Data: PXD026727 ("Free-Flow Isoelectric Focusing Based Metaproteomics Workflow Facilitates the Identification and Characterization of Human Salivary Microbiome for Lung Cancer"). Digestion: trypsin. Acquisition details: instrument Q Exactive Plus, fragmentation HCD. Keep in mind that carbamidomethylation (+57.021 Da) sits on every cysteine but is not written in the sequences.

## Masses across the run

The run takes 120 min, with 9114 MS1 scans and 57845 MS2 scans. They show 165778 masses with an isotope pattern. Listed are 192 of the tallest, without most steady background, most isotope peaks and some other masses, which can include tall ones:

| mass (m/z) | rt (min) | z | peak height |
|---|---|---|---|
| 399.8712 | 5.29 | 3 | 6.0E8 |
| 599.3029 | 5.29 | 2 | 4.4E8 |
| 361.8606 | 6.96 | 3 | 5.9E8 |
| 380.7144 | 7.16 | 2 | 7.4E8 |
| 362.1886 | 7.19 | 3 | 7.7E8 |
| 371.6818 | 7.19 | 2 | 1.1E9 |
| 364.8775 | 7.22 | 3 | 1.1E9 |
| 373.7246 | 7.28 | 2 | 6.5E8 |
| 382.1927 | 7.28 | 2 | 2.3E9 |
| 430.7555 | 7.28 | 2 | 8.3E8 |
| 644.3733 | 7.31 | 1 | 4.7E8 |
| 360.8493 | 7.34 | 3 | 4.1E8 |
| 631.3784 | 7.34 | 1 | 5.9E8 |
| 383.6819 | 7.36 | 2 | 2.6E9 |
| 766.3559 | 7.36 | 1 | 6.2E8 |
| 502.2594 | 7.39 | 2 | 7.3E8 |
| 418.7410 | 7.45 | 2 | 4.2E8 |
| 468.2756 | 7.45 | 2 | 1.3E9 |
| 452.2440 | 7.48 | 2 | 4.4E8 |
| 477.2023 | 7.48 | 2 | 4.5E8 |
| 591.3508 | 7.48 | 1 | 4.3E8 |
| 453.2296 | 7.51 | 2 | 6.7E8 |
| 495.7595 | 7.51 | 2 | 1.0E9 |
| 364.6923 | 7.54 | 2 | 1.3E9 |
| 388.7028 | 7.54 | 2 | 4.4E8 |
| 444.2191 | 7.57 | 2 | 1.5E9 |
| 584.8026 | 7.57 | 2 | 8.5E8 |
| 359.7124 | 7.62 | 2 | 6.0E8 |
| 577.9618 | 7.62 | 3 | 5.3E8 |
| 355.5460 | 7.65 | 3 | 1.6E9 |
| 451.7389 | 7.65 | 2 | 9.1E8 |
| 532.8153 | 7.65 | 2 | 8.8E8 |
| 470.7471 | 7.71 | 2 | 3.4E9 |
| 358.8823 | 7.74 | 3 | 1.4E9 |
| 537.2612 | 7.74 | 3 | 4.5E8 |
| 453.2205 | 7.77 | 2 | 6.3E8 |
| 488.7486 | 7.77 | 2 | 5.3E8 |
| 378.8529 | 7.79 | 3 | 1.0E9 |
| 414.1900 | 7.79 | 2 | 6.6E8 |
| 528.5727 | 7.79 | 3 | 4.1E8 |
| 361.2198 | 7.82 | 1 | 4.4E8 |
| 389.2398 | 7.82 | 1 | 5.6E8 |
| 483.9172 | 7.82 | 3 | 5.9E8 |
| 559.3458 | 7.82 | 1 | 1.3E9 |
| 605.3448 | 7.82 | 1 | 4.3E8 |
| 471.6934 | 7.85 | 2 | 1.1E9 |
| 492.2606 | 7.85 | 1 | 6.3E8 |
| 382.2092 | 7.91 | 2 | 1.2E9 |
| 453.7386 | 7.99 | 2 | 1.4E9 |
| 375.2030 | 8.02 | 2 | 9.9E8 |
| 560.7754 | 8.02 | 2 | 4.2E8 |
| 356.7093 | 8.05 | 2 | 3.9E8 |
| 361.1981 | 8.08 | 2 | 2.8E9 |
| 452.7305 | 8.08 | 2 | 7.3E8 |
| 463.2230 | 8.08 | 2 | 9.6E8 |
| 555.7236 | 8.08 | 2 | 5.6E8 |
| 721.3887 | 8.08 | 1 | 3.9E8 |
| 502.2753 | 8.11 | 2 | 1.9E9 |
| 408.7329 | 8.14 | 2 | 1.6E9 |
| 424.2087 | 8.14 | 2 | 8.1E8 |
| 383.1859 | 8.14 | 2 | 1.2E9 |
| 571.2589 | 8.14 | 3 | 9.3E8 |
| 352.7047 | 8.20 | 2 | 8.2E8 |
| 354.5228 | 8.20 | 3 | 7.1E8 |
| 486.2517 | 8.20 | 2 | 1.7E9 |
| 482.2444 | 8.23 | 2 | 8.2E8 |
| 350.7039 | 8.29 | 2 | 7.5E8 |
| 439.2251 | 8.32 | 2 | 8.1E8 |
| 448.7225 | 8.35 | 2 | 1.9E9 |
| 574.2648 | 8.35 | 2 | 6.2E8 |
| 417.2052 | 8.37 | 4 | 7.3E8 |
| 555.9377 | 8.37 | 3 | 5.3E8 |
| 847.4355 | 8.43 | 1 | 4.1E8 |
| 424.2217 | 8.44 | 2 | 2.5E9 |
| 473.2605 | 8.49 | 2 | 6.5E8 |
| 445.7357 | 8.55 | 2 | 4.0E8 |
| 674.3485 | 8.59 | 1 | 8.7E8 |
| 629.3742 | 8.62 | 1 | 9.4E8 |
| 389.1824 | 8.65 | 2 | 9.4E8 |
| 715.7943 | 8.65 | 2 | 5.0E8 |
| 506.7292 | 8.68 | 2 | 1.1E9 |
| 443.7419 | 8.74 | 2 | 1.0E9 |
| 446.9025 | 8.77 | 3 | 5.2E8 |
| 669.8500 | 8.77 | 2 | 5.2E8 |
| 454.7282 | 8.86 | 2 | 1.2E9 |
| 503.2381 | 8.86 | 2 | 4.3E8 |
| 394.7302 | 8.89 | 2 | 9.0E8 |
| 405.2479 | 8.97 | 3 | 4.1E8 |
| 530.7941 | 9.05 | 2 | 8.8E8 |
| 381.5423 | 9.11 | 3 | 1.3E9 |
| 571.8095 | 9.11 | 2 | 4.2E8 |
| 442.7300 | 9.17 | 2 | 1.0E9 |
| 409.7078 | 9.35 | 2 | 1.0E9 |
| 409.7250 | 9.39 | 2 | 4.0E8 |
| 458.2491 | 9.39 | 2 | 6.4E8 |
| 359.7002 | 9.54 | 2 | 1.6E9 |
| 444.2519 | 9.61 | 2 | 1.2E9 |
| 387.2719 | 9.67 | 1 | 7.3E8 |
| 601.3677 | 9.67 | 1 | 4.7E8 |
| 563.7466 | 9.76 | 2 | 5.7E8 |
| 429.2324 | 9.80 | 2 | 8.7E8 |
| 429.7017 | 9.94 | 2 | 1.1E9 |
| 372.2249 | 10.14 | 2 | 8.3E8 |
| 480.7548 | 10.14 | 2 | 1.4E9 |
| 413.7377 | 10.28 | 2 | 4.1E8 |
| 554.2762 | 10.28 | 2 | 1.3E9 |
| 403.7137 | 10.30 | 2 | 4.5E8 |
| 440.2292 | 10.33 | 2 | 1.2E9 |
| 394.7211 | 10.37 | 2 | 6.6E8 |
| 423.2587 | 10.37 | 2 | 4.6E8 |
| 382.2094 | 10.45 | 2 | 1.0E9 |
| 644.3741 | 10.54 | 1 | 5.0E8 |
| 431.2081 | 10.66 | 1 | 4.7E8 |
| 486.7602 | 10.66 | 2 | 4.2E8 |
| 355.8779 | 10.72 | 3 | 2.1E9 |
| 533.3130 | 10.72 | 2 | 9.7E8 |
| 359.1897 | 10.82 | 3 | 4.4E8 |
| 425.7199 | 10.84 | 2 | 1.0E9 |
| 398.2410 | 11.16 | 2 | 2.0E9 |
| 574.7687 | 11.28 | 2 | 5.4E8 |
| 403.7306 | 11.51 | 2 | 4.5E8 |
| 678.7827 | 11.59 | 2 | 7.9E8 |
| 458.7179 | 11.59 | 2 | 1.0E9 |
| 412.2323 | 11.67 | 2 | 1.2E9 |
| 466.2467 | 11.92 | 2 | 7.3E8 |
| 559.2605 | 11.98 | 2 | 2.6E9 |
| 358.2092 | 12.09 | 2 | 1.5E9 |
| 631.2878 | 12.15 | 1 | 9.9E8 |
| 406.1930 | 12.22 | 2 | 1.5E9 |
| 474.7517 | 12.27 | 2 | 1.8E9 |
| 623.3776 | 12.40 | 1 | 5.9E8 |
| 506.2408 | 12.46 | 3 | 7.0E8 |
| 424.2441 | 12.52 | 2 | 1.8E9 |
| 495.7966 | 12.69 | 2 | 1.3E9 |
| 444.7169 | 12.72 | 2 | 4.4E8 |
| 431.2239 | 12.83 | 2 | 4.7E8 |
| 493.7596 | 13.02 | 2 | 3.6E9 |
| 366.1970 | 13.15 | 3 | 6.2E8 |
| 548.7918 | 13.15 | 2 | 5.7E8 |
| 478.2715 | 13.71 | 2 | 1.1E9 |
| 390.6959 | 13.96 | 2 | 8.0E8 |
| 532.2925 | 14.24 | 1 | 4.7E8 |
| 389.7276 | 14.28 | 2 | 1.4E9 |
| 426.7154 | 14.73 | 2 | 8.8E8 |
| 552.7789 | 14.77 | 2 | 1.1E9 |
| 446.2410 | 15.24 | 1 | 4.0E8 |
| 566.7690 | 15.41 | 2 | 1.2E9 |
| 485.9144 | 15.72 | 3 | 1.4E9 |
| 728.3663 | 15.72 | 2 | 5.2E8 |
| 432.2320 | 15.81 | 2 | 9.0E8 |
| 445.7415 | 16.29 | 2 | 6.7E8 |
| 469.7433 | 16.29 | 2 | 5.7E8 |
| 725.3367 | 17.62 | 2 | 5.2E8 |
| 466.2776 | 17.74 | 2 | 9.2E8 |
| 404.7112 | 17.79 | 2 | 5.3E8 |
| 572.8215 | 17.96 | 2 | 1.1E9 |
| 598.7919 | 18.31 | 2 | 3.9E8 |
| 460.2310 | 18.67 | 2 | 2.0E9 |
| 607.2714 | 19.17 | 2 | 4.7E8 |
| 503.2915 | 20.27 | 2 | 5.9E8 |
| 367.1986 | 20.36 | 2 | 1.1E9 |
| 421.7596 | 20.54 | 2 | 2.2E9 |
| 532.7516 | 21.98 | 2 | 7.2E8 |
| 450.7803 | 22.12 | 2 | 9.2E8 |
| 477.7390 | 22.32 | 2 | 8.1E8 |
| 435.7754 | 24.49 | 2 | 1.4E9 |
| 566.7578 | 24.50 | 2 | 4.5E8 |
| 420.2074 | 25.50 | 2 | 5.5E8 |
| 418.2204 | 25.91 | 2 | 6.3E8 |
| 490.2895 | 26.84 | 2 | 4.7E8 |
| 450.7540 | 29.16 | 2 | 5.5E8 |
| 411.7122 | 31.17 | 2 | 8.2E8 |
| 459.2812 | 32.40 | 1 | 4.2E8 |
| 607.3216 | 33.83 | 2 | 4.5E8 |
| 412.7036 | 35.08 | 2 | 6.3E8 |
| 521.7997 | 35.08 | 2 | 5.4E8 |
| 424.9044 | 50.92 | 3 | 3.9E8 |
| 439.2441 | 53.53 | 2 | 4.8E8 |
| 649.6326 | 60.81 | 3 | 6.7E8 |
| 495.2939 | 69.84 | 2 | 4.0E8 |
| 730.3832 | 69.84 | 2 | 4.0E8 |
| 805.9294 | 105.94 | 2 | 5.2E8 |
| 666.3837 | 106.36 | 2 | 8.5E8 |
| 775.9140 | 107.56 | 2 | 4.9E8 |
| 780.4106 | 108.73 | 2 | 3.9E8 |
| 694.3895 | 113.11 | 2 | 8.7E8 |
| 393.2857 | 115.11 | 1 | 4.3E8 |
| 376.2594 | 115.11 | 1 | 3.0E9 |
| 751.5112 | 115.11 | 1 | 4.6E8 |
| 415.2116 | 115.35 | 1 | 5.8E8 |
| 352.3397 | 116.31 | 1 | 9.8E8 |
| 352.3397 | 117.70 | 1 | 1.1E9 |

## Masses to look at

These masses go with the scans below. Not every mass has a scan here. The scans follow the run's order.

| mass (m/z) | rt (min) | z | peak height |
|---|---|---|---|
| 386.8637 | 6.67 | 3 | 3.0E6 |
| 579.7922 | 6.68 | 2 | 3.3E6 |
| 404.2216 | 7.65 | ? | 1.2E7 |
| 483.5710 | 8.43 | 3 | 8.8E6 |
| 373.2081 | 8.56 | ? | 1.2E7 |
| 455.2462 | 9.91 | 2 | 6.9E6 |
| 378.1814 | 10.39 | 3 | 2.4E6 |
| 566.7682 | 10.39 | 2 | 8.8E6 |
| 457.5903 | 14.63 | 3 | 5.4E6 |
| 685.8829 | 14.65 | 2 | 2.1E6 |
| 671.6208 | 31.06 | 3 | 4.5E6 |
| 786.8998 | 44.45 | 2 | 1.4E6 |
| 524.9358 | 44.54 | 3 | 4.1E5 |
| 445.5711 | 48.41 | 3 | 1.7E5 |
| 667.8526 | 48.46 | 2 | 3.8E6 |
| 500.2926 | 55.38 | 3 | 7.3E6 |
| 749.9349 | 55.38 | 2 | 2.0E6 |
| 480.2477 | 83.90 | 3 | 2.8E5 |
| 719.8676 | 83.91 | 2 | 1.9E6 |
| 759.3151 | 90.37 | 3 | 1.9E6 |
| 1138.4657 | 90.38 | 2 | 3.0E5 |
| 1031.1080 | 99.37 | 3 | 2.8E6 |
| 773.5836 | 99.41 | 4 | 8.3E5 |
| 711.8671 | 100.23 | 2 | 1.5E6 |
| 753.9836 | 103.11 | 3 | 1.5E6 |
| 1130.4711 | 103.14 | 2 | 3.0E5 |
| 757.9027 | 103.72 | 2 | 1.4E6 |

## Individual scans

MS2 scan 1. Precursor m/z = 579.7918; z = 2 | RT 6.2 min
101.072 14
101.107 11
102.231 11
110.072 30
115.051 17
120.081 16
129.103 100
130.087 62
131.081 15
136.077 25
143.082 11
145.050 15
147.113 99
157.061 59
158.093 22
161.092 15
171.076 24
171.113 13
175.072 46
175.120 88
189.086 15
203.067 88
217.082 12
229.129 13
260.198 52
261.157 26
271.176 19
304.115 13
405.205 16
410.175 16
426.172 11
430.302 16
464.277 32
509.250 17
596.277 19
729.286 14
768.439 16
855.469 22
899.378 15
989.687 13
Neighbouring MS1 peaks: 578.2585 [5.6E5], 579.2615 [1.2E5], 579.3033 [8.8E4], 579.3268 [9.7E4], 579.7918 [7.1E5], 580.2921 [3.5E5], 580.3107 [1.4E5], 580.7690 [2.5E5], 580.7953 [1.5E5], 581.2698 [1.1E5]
Peaks accounted for: y1 +K (147.113) | y2 +L (260.198) | y4 +AV (430.302) | y7 +SNH (768.439) | y8 +S (855.469) | b2 +SD (203.067) | b3 +T (304.115) | b7 (729.286) | y1-H2O (129.103) | y1-NH3 (130.087) | a2 (175.072) | TS-CO internal (161.092) | TS-H2O internal (171.076) | AV internal (171.113) | TS internal (189.086) | DT internal (217.082) | SNHA internal (410.175) | SSNH internal (426.172) | K immonium (101.107) | H immonium (110.072)
Candidates:
* SDTSSNHAVLK, 0.99

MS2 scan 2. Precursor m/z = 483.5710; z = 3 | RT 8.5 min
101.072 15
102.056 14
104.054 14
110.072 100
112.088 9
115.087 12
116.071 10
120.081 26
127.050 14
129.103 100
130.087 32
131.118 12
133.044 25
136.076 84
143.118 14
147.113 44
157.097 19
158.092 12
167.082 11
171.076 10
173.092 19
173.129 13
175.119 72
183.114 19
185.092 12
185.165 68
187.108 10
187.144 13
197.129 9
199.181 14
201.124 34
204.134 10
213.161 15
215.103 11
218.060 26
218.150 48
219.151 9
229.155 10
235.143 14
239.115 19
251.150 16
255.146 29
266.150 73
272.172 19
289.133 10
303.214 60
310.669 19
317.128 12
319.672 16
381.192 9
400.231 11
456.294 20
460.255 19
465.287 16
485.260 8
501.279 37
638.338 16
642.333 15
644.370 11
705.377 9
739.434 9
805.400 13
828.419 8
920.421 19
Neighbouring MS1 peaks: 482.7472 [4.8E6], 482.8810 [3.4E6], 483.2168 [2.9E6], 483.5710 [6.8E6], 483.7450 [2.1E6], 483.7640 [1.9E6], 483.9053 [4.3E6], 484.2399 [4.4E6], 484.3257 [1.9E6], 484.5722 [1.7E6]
Peaks accounted for: y1 +R (175.119) | y2 +K (303.214) | y5 +SHD (642.333) | y6 +Y (805.400) | y7 +D (920.421) | b2 +VL (213.161) | y1-NH3 (158.092) | y3-H2O (400.231) | a2 (185.165) | CGV internal (317.128) | HDK internal (381.192) | H immonium (110.072) | R-NH3 immonium (112.088) | C(cam) immonium (133.044) | Y immonium (136.076)
Candidates:
* VLCGVDYSHDKR, 0.99

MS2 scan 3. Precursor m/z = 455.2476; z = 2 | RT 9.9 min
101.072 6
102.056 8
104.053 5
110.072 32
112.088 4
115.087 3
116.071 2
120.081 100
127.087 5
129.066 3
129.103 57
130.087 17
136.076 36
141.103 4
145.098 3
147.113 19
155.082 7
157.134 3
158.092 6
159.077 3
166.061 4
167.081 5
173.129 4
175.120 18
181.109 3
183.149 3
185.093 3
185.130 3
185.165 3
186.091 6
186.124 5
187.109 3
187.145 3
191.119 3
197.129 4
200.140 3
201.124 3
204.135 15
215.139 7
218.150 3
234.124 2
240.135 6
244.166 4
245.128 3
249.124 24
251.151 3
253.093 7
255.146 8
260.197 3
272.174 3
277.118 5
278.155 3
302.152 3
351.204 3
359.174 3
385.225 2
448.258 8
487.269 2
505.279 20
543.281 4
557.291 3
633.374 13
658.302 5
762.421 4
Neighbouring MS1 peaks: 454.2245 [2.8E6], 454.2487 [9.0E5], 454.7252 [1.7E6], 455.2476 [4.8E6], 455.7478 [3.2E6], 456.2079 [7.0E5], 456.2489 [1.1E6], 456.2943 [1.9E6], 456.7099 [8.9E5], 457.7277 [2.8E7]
Peaks accounted for: y1 +K (147.113) | y2 +G (204.135) | y3 +F (351.204) | y4 +P (448.258) | y5 +G (505.279) | y6 +K (633.374) | y7 +E (762.421) | b2 +FE (277.118) | y1-H2O (129.103) | y1-NH3 (130.087) | y2-H2O (186.124) | y2-NH3 (187.109) | a2 (249.124) | GP-CO internal (127.087) | GP internal (155.082) | PF internal (245.128) | GPF internal (302.152) | GPFG internal (359.174) | E immonium (102.056) | F immonium (120.081)
Candidates:
* FEKGPFGK, 0.99

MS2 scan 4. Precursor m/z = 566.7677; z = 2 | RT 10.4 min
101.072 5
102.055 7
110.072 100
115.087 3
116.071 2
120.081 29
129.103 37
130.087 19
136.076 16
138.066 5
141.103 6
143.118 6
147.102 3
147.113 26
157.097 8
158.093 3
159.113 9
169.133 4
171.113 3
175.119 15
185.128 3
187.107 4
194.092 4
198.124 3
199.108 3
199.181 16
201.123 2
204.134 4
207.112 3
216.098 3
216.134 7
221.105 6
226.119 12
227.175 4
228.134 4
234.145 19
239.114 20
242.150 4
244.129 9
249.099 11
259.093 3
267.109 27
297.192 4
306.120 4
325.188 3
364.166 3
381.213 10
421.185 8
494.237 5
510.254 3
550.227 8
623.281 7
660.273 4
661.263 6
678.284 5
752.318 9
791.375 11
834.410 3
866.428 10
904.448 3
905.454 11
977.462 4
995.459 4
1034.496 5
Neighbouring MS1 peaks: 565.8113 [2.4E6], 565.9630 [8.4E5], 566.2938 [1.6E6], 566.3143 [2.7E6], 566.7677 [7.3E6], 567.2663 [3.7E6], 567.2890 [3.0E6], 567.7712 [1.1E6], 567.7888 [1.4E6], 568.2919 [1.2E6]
Peaks accounted for: y1 +K (147.113) | y2 +S (234.145) | y3 +F (381.213) | y4 +E (510.254) | y8 (866.428) | y9 +E (995.459) | b2 +HE (267.109) | b5 +GGL (494.237) | b6 +E (623.281) | b7 +E (752.318) | y1-H2O (129.103) | y1-NH3 (130.087) | y2-H2O (216.134) | y9-H2O (977.462) | b2-H2O (249.099) | b3-H2O (306.120) | a2 (239.114) | GL-CO internal (143.118) | GL internal (171.113) | GGL internal (228.134) | EE internal (259.093) | E immonium (102.055) | H immonium (110.072) | F immonium (120.081)
Candidates:
* HEGGLEEFSK, 0.99

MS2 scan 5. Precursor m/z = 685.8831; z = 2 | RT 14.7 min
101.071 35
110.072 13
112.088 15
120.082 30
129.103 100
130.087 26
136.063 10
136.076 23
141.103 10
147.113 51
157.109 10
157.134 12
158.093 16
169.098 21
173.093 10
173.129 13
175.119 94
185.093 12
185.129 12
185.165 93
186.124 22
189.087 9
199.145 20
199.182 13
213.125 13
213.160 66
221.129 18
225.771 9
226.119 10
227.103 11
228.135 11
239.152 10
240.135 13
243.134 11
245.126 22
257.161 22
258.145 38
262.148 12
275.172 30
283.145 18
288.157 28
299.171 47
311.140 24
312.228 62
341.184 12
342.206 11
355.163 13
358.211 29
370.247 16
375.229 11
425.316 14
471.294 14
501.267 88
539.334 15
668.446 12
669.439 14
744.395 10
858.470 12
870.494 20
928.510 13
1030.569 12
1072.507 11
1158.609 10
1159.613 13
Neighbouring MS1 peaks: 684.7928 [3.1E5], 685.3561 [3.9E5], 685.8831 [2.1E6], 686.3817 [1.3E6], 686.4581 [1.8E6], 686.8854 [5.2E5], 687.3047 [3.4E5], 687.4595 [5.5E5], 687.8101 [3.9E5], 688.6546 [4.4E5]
Peaks accounted for: y1 +K (147.113) | y2 +Q (275.172) | y4 +PE (501.267) | y6 +KD (744.395) | y8 +AL (928.510) | y10 +ET (1158.609) | b2 +VL (213.160) | b3 +E (342.206) | b8 (870.494) | y1-H2O (129.103) | y1-NH3 (130.087) | y2-H2O (257.161) | y2-NH3 (258.145) | a2 (185.165) | KDP internal (341.184) | PEQ internal (355.163) | Q immonium (101.071) | y10 isotope (1159.613)
Candidates:
* VLETALKDPEQK, 0.99

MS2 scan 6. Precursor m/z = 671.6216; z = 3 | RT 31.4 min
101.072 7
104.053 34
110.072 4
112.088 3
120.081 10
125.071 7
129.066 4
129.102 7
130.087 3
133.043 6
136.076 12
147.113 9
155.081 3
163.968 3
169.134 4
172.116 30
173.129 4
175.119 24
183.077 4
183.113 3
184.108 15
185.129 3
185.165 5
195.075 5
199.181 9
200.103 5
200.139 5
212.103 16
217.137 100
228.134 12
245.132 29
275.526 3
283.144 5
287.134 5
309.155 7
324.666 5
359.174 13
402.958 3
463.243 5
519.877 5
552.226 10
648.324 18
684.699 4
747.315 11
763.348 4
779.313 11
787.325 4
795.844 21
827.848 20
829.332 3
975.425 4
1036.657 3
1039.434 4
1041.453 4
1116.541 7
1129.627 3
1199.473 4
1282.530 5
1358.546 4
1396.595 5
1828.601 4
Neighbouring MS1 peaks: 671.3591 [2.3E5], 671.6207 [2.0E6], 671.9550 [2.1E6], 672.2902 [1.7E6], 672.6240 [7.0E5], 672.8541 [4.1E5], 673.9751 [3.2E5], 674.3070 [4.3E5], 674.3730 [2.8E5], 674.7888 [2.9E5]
Peaks accounted for: y1 +R (175.119) | y3 +CK (463.243) | y5 +GQ (648.324) | y5++ (324.666) | y6 +D (763.348) | y8 +EM(ox) (1039.434) | y9 +C (1199.473) | y12++ +PNF (779.313) | y13++ +P (827.848) | y13+++ (552.226) | b2 +ML (245.132) | b3 +N (359.174) | y8-CH4SO (975.425) | y10-CH4SO (1282.530) | y12-CH4SO++ (747.315) | y13-CH4SO++ (795.844) | b12-CH4SO (1358.546) | a2 (217.137) | NP-CO internal (184.108) | LN-CO internal (200.139) | NP internal (212.103) | LN internal (228.134) | NPP internal (309.155) | Q immonium (101.072) | M immonium (104.053) | R-NH3 immonium (112.088) | F immonium (120.081) | C(cam) immonium (133.043)
Candidates:
* MLNPPNFCEM(ox)DGQCKR, 0.99

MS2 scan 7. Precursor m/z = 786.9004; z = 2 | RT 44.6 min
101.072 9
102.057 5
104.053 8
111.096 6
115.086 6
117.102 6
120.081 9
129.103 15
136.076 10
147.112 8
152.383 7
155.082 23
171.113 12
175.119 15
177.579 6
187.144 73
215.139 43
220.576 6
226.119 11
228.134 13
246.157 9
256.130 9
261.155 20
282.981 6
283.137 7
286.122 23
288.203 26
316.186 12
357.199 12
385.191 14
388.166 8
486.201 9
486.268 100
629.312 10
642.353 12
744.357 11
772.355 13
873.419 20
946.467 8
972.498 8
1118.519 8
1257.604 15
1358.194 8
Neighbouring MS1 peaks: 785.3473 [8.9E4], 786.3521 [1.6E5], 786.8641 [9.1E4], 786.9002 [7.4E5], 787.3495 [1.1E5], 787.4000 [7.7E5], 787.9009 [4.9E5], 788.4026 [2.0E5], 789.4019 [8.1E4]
Peaks accounted for: y1 +K (147.112) | y3 +GG (261.155) | y5 +PQ (486.268) | y7 +GV (642.353) | y8++ +A (357.199) | y9 +C (873.419) | y10 +V (972.498) | y13 +PGM (1257.604) | y13++ (629.312) | b2 +TI (215.139) | b3 +T (316.186) | y1-H2O (129.103) | a2 (187.144) | PG internal (155.082) | PQ internal (226.119) | AGV internal (228.134) | TPG internal (256.130) | PQG internal (283.137) | PGM internal (286.122) | PGMV internal (385.191) | VCAG internal (388.166) | Q immonium (101.072) | M immonium (104.053)
Candidates:
* TITPGMVCAGVPQGGK, 0.99

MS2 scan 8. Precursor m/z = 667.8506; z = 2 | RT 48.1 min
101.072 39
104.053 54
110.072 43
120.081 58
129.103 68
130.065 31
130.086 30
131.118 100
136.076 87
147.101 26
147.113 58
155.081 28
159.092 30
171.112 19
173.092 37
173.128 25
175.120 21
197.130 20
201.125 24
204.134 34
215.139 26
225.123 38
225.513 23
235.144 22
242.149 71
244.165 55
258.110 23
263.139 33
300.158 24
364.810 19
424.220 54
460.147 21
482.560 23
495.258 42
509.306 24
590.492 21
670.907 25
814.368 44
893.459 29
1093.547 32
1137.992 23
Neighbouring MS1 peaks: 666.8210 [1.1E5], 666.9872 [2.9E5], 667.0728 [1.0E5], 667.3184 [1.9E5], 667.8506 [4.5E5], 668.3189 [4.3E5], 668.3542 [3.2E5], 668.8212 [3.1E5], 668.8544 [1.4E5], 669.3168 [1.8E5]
Peaks accounted for: y1 +K (147.113) | y2 +G (204.134) | y4 +GY (424.220) | y5 +A (495.258) | y9 (893.459) | y11 +EA (1093.547) | b2 +IQ (242.149) | y1-H2O (129.103) | y1-NH3 (130.086) | b2-NH3 (225.123) | EAV internal (300.158) | Q immonium (101.072) | Y immonium (136.076)
Candidates:
* IQEAVDALAGYGK, 0.99

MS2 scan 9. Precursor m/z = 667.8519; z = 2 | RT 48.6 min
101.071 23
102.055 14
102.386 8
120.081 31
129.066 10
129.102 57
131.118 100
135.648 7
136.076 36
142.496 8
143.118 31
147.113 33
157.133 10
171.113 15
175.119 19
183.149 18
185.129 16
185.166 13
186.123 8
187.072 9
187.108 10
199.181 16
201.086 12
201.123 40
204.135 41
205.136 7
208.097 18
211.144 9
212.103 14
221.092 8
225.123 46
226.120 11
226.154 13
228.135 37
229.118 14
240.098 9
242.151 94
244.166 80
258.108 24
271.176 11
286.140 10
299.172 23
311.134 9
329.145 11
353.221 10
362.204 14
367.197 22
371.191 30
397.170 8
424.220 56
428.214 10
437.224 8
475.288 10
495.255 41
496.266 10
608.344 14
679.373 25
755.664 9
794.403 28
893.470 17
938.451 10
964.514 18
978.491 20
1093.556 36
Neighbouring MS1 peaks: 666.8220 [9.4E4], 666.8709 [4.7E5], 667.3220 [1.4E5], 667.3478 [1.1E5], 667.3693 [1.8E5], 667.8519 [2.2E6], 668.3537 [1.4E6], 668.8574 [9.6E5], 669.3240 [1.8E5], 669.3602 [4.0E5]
The same precursor as scan 8. The peaks in common include scan 8's b2, y1, y2, y4, y5, y9 and y11.
Peaks accounted for: y1 +K (147.113) | y2 +G (204.135) | y3 +Y (367.197) | y4 +G (424.220) | y5 +A (495.255) | y6 +L (608.344) | y7 +A (679.373) | y8 +D (794.403) | y9 +V (893.470) | y10 +A (964.514) | y11 +E (1093.556) | b2 +IQ (242.151) | b3 +E (371.191) | y1-H2O (129.102) | y2-H2O (186.123) | y2-NH3 (187.108) | b2-NH3 (225.123) | AVD internal (286.140) | QEA-H2O internal (311.134) | QEA internal (329.145) | QEAV internal (428.214) | Q immonium (101.071) | E immonium (102.055) | Y immonium (136.076) | y2 isotope (205.136) | y5 isotope (496.266)
Candidates:
* IQEAVDALAGYGK, 0.99

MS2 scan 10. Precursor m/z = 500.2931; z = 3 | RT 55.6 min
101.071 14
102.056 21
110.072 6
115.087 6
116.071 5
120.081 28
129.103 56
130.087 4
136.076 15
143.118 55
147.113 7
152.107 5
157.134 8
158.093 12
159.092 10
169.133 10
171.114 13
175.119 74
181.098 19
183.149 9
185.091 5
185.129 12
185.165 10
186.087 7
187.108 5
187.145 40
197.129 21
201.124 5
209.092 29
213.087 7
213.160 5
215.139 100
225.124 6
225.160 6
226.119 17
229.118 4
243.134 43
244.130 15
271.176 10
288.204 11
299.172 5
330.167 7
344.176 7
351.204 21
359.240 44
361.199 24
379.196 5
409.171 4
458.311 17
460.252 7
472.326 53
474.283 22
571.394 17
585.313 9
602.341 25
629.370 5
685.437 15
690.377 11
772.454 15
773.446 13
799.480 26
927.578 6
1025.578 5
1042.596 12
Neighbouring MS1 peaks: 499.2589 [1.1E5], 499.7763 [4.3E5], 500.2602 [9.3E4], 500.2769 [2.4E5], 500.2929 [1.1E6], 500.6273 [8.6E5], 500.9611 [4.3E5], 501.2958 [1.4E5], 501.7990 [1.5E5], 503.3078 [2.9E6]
Peaks accounted for: y1 +R (175.119) | y2 +I (288.204) | y3 +A (359.240) | y4 +L (472.326) | y5 +V (571.394) | y6 +N (685.437) | y7 +N (799.480) | y8 +K (927.578) | y9 +D (1042.596) | b2 +LE (243.134) | y1-NH3 (158.093) | y2-NH3 (271.176) | y9-NH3 (1025.578) | b2-H2O (225.124) | a2 (215.139) | TLD internal (330.167) | E immonium (102.056)
Candidates:
* LETLDKNNVLAIR, 0.99

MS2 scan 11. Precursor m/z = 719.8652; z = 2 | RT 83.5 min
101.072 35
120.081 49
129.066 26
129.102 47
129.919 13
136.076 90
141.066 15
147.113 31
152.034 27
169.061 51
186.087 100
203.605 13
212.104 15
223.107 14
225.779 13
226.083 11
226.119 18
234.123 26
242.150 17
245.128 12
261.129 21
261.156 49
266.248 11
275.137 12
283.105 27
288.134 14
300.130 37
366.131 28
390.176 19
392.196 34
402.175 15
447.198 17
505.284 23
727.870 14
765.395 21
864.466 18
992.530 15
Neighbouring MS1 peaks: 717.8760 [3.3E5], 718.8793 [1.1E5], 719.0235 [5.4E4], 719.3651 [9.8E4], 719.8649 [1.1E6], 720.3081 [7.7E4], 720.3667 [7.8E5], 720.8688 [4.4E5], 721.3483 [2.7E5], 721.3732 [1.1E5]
Peaks accounted for: y1 +K (147.113) | y2 +N (261.156) | y3 +M (392.196) | y4 +I (505.284) | y6 +LM(ox) (765.395) | y7 +V (864.466) | y8 +Q (992.530) | b2 +GQ (186.087) | b3 +N (300.130) | b4 +F (447.198) | y1-H2O (129.102) | b2-NH3 (169.061) | b3-NH3 (283.105) | IM internal (245.128) | LM(ox) internal (261.129) | QNF internal (390.176) | Q immonium (101.072) | F immonium (120.081)
Candidates:
* GQNFQVLM(ox)IMNK, 0.99

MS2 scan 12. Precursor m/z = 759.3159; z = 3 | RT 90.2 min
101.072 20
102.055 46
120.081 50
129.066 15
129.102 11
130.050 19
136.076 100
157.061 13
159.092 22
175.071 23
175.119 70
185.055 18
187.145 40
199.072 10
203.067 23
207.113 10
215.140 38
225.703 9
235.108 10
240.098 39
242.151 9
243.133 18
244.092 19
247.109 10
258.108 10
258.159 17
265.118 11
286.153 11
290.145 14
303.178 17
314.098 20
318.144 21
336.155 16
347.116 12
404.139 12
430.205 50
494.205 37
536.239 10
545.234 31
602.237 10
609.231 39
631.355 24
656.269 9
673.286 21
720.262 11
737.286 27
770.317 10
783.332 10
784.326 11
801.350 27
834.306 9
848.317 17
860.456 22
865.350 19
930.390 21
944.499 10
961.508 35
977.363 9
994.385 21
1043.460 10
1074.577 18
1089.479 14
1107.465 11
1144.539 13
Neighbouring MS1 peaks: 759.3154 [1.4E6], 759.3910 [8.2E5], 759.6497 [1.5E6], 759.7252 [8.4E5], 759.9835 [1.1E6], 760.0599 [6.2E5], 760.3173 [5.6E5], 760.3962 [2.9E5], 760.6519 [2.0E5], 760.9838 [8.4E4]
Peaks accounted for: y1 +R (175.119) | y2 +D (290.145) | y4 +GM(ox) (494.205) | y5 +D (609.231) | y6 +Q (737.286) | y7 +Q (865.350) | y8 +E (994.385) | y9 +L (1107.465) | b2 +DS (203.067) | b7 (834.306) | y4-CH4SO (430.205) | y6-CH4SO (673.286) | y6-NH3 (720.262) | y7-CH4SO (801.350) | y7-NH3 (848.317) | y8-CH4SO (930.390) | y8-NH3 (977.363) | y9-H2O (1089.479) | y9-H2O++ (545.234) | b2-H2O (185.055) | b3-H2O (314.098) | a2 (175.071) | AYT-H2O internal (318.144) | AYT internal (336.155) | GCW internal (404.139) | Q immonium (101.072) | E immonium (102.055) | Y immonium (136.076) | W immonium (159.092)
Candidates:
* DSEGCWVAYTLEQQDGM(ox)DR, 0.99

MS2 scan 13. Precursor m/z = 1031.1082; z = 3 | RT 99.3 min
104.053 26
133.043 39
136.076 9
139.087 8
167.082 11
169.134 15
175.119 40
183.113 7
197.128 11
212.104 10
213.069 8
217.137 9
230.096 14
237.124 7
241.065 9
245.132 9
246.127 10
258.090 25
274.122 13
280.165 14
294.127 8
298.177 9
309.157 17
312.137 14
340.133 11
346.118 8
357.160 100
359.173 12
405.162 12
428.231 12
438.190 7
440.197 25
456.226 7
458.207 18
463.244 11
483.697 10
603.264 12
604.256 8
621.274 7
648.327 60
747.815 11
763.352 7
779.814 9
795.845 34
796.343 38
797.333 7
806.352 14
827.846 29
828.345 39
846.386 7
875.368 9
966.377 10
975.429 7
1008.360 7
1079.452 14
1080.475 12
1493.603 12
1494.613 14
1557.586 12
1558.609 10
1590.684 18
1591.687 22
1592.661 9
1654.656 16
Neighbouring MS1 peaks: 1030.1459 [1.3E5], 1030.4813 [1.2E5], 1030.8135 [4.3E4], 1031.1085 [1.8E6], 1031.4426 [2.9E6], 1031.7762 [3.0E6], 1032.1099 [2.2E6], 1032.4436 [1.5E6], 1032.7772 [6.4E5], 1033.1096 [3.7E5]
Relative to scan 6, this peptide measures about 1078.46 Da heavier. Shared peaks include that scan's y1, y3, y5, y6 and y13++.
Peaks accounted for: y1 +R (175.119) | y3 +CK (463.244) | y5 +GQ (648.327) | y6 +D (763.352) | y13 (1654.656) | y13++ (827.846) | b2 +CP (258.090) | b3 +V (357.160) | b4 +T (458.207) | b5 +Y (621.274) | b7 +GQ (806.352) | b8 +C (966.377) | b9 +L (1079.452) | y7-CH4SO (846.386) | y8-CH4SO (975.429) | y13-CH4SO (1590.684) | y13-CH4SO++ (795.845) | b4-H2O (440.197) | b5-H2O (603.264) | a1 (133.043) | a2 (230.096) | PV-CO internal (169.134) | PV internal (197.128) | NP internal (212.104) | LM-CO internal (217.137) | LM internal (245.132) | CL-CO internal (246.127) | CL internal (274.122) | PVT-H2O internal (280.165) | PVT internal (298.177) | NPP internal (309.157) | GQC internal (346.118) | MLN internal (359.173) | CLM internal (405.162) | MLNP internal (456.226) | M immonium (104.053) | Y immonium (136.076) | y13-CH4SO++ isotope (796.343) | y13++ isotope (828.345) | y13-CH4SO isotope (1591.687)
Candidates:
* CPVTYGQCLMLNPPNFCEM(ox)DGQCKR, 0.99

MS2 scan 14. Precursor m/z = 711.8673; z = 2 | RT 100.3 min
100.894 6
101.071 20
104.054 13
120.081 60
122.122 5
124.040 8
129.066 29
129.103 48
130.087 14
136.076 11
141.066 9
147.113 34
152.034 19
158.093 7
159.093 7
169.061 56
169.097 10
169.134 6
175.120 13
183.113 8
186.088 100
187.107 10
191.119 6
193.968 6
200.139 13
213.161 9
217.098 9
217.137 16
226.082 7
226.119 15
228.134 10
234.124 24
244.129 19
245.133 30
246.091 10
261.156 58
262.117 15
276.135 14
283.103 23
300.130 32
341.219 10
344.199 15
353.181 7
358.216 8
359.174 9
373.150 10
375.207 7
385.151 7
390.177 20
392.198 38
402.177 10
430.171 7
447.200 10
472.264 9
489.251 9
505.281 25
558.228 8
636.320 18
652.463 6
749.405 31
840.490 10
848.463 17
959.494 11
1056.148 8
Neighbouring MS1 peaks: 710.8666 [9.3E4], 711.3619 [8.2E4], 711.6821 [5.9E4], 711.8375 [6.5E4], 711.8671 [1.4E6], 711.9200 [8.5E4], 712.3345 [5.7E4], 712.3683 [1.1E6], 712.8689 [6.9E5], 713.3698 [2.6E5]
Compared with scan 11, the neutral mass is about 16.00 Da lighter. The peaks in common include scan 11's b2, b3, b4, y1, y2, y3 and y4. Moved by the same mass: that scan's y6 to 749.405.
Peaks accounted for: y1 +K (147.113) | y2 +N (261.156) | y3 +M (392.198) | y4 +I (505.281) | y5 +M (636.320) | y6 +L (749.405) | y6++ (375.207) | b2 +GQ (186.088) | b3 +N (300.130) | b4 +F (447.200) | y1-H2O (129.103) | y1-NH3 (130.087) | y2-NH3 (244.129) | b2-NH3 (169.061) | b3-NH3 (283.103) | b4-NH3 (430.171) | b5-NH3 (558.228) | a2 (158.093) | QV-CO internal (200.139) | VL internal (213.161) | LM-CO internal (217.137) | QV internal (228.134) | NF-CO internal (234.124) | LM internal (245.133) | MN internal (246.091) | NF internal (262.117) | FQ internal (276.135) | QVL internal (341.219) | VLM internal (344.199) | LMI internal (358.216) | IMN internal (359.174) | QNF internal (390.177) | QVLM internal (472.264) | NFQV internal (489.251) | Q immonium (101.071) | M immonium (104.054) | F immonium (120.081)
Candidates:
* GQNFQVLMIMNK, 0.99

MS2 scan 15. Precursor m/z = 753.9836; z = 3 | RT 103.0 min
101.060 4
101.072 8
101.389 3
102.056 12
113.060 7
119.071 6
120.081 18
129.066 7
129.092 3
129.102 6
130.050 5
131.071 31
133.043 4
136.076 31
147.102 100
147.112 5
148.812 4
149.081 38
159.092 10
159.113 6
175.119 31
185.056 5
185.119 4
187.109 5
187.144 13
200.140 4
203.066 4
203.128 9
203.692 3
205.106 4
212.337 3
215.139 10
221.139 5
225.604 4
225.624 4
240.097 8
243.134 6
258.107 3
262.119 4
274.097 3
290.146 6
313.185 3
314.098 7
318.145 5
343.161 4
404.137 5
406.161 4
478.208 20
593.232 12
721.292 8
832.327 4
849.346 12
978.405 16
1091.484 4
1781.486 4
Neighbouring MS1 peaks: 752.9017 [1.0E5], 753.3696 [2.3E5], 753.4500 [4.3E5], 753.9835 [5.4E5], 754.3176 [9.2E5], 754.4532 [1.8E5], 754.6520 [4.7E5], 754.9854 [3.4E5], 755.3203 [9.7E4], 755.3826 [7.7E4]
Against scan 12, the neutral mass is about 16.00 Da lighter. Recurring here: scan 12's b2, y1 and y2. Shifted by that mass: scan 12's y4 to 478.208, y5 to 593.232, y6 to 721.292, y7 to 849.346, y8 to 978.405.
Peaks accounted for: y1 +R (175.119) | y2 +D (290.146) | y4 +GM (478.208) | y5 +D (593.232) | y6 +Q (721.292) | y7 +Q (849.346) | y8 +E (978.405) | y9 +L (1091.484) | b2 +DS (203.066) | y7-NH3 (832.327) | b2-H2O (185.056) | b3-H2O (314.098) | GCW internal (404.137) | Q immonium (101.072) | E immonium (102.056) | C(cam) immonium (133.043) | Y immonium (136.076) | W immonium (159.092)
Candidates:
* DSEGCWVAYTLEQQDGMDR, 0.99

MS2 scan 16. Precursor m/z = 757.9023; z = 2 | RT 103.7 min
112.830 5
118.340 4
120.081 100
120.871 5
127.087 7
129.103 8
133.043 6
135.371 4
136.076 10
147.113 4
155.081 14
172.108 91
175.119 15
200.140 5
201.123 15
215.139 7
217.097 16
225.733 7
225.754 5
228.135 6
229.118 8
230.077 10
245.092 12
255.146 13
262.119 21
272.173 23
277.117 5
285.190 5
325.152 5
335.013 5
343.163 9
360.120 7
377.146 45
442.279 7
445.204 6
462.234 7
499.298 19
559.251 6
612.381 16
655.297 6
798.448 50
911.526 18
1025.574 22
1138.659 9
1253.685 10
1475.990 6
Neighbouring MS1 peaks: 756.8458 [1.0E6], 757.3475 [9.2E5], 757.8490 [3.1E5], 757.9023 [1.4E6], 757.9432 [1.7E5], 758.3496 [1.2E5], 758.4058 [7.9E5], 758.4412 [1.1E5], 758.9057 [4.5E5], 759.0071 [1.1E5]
Peaks accounted for: y1 +R (175.119) | y2 +P (272.173) | y4 +GI (442.279) | y5 +G (499.298) | y6 +I (612.381) | y8 +GE (798.448) | y9 +I (911.526) | y10 +N (1025.574) | y11 +L (1138.659) | y12 +D (1253.685) | b2 +FN (262.119) | b3 +D (377.146) | y2-NH3 (255.146) | b2-NH3 (245.092) | b3-NH3 (360.120) | LN-CO internal (200.140) | DL-CO internal (201.123) | LN internal (228.135) | DL internal (229.118) | ND internal (230.077) | NDL internal (343.163) | F immonium (120.081)
Candidates:
* FNDLNIGEIGGIPR, 0.99

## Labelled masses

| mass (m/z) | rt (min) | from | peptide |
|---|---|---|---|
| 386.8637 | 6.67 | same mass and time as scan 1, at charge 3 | SDTSSNHAVLK |
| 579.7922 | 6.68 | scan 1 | SDTSSNHAVLK |
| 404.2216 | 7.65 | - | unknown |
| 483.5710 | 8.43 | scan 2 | VLCGVDYSHDKR |
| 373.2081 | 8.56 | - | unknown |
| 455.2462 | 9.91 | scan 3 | FEKGPFGK |
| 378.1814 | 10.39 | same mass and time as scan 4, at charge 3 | HEGGLEEFSK |
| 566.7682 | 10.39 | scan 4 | HEGGLEEFSK |
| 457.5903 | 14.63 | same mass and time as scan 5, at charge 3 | VLETALKDPEQK |
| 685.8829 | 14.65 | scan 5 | VLETALKDPEQK |
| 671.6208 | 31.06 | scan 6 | MLNPPNFCEM(ox)DGQCKR |
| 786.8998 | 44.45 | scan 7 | TITPGMVCAGVPQGGK |
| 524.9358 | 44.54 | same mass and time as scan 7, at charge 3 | TITPGMVCAGVPQGGK |
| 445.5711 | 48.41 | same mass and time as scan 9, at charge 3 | IQEAVDALAGYGK |
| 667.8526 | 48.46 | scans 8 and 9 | IQEAVDALAGYGK |
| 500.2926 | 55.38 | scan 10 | LETLDKNNVLAIR |
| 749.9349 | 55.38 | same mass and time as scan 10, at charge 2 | LETLDKNNVLAIR |
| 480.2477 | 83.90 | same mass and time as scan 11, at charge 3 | GQNFQVLM(ox)IMNK |
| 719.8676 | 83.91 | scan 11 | GQNFQVLM(ox)IMNK |
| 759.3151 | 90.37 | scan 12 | DSEGCWVAYTLEQQDGM(ox)DR |
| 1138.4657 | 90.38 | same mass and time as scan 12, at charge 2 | DSEGCWVAYTLEQQDGM(ox)DR |
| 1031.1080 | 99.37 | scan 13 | CPVTYGQCLMLNPPNFCEM(ox)DGQCKR |
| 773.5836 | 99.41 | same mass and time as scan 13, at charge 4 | CPVTYGQCLMLNPPNFCEM(ox)DGQCKR |
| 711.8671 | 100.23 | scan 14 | GQNFQVLMIMNK |
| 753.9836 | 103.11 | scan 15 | DSEGCWVAYTLEQQDGMDR |
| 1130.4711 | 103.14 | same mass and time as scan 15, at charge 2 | DSEGCWVAYTLEQQDGMDR |
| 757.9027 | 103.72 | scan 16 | FNDLNIGEIGGIPR |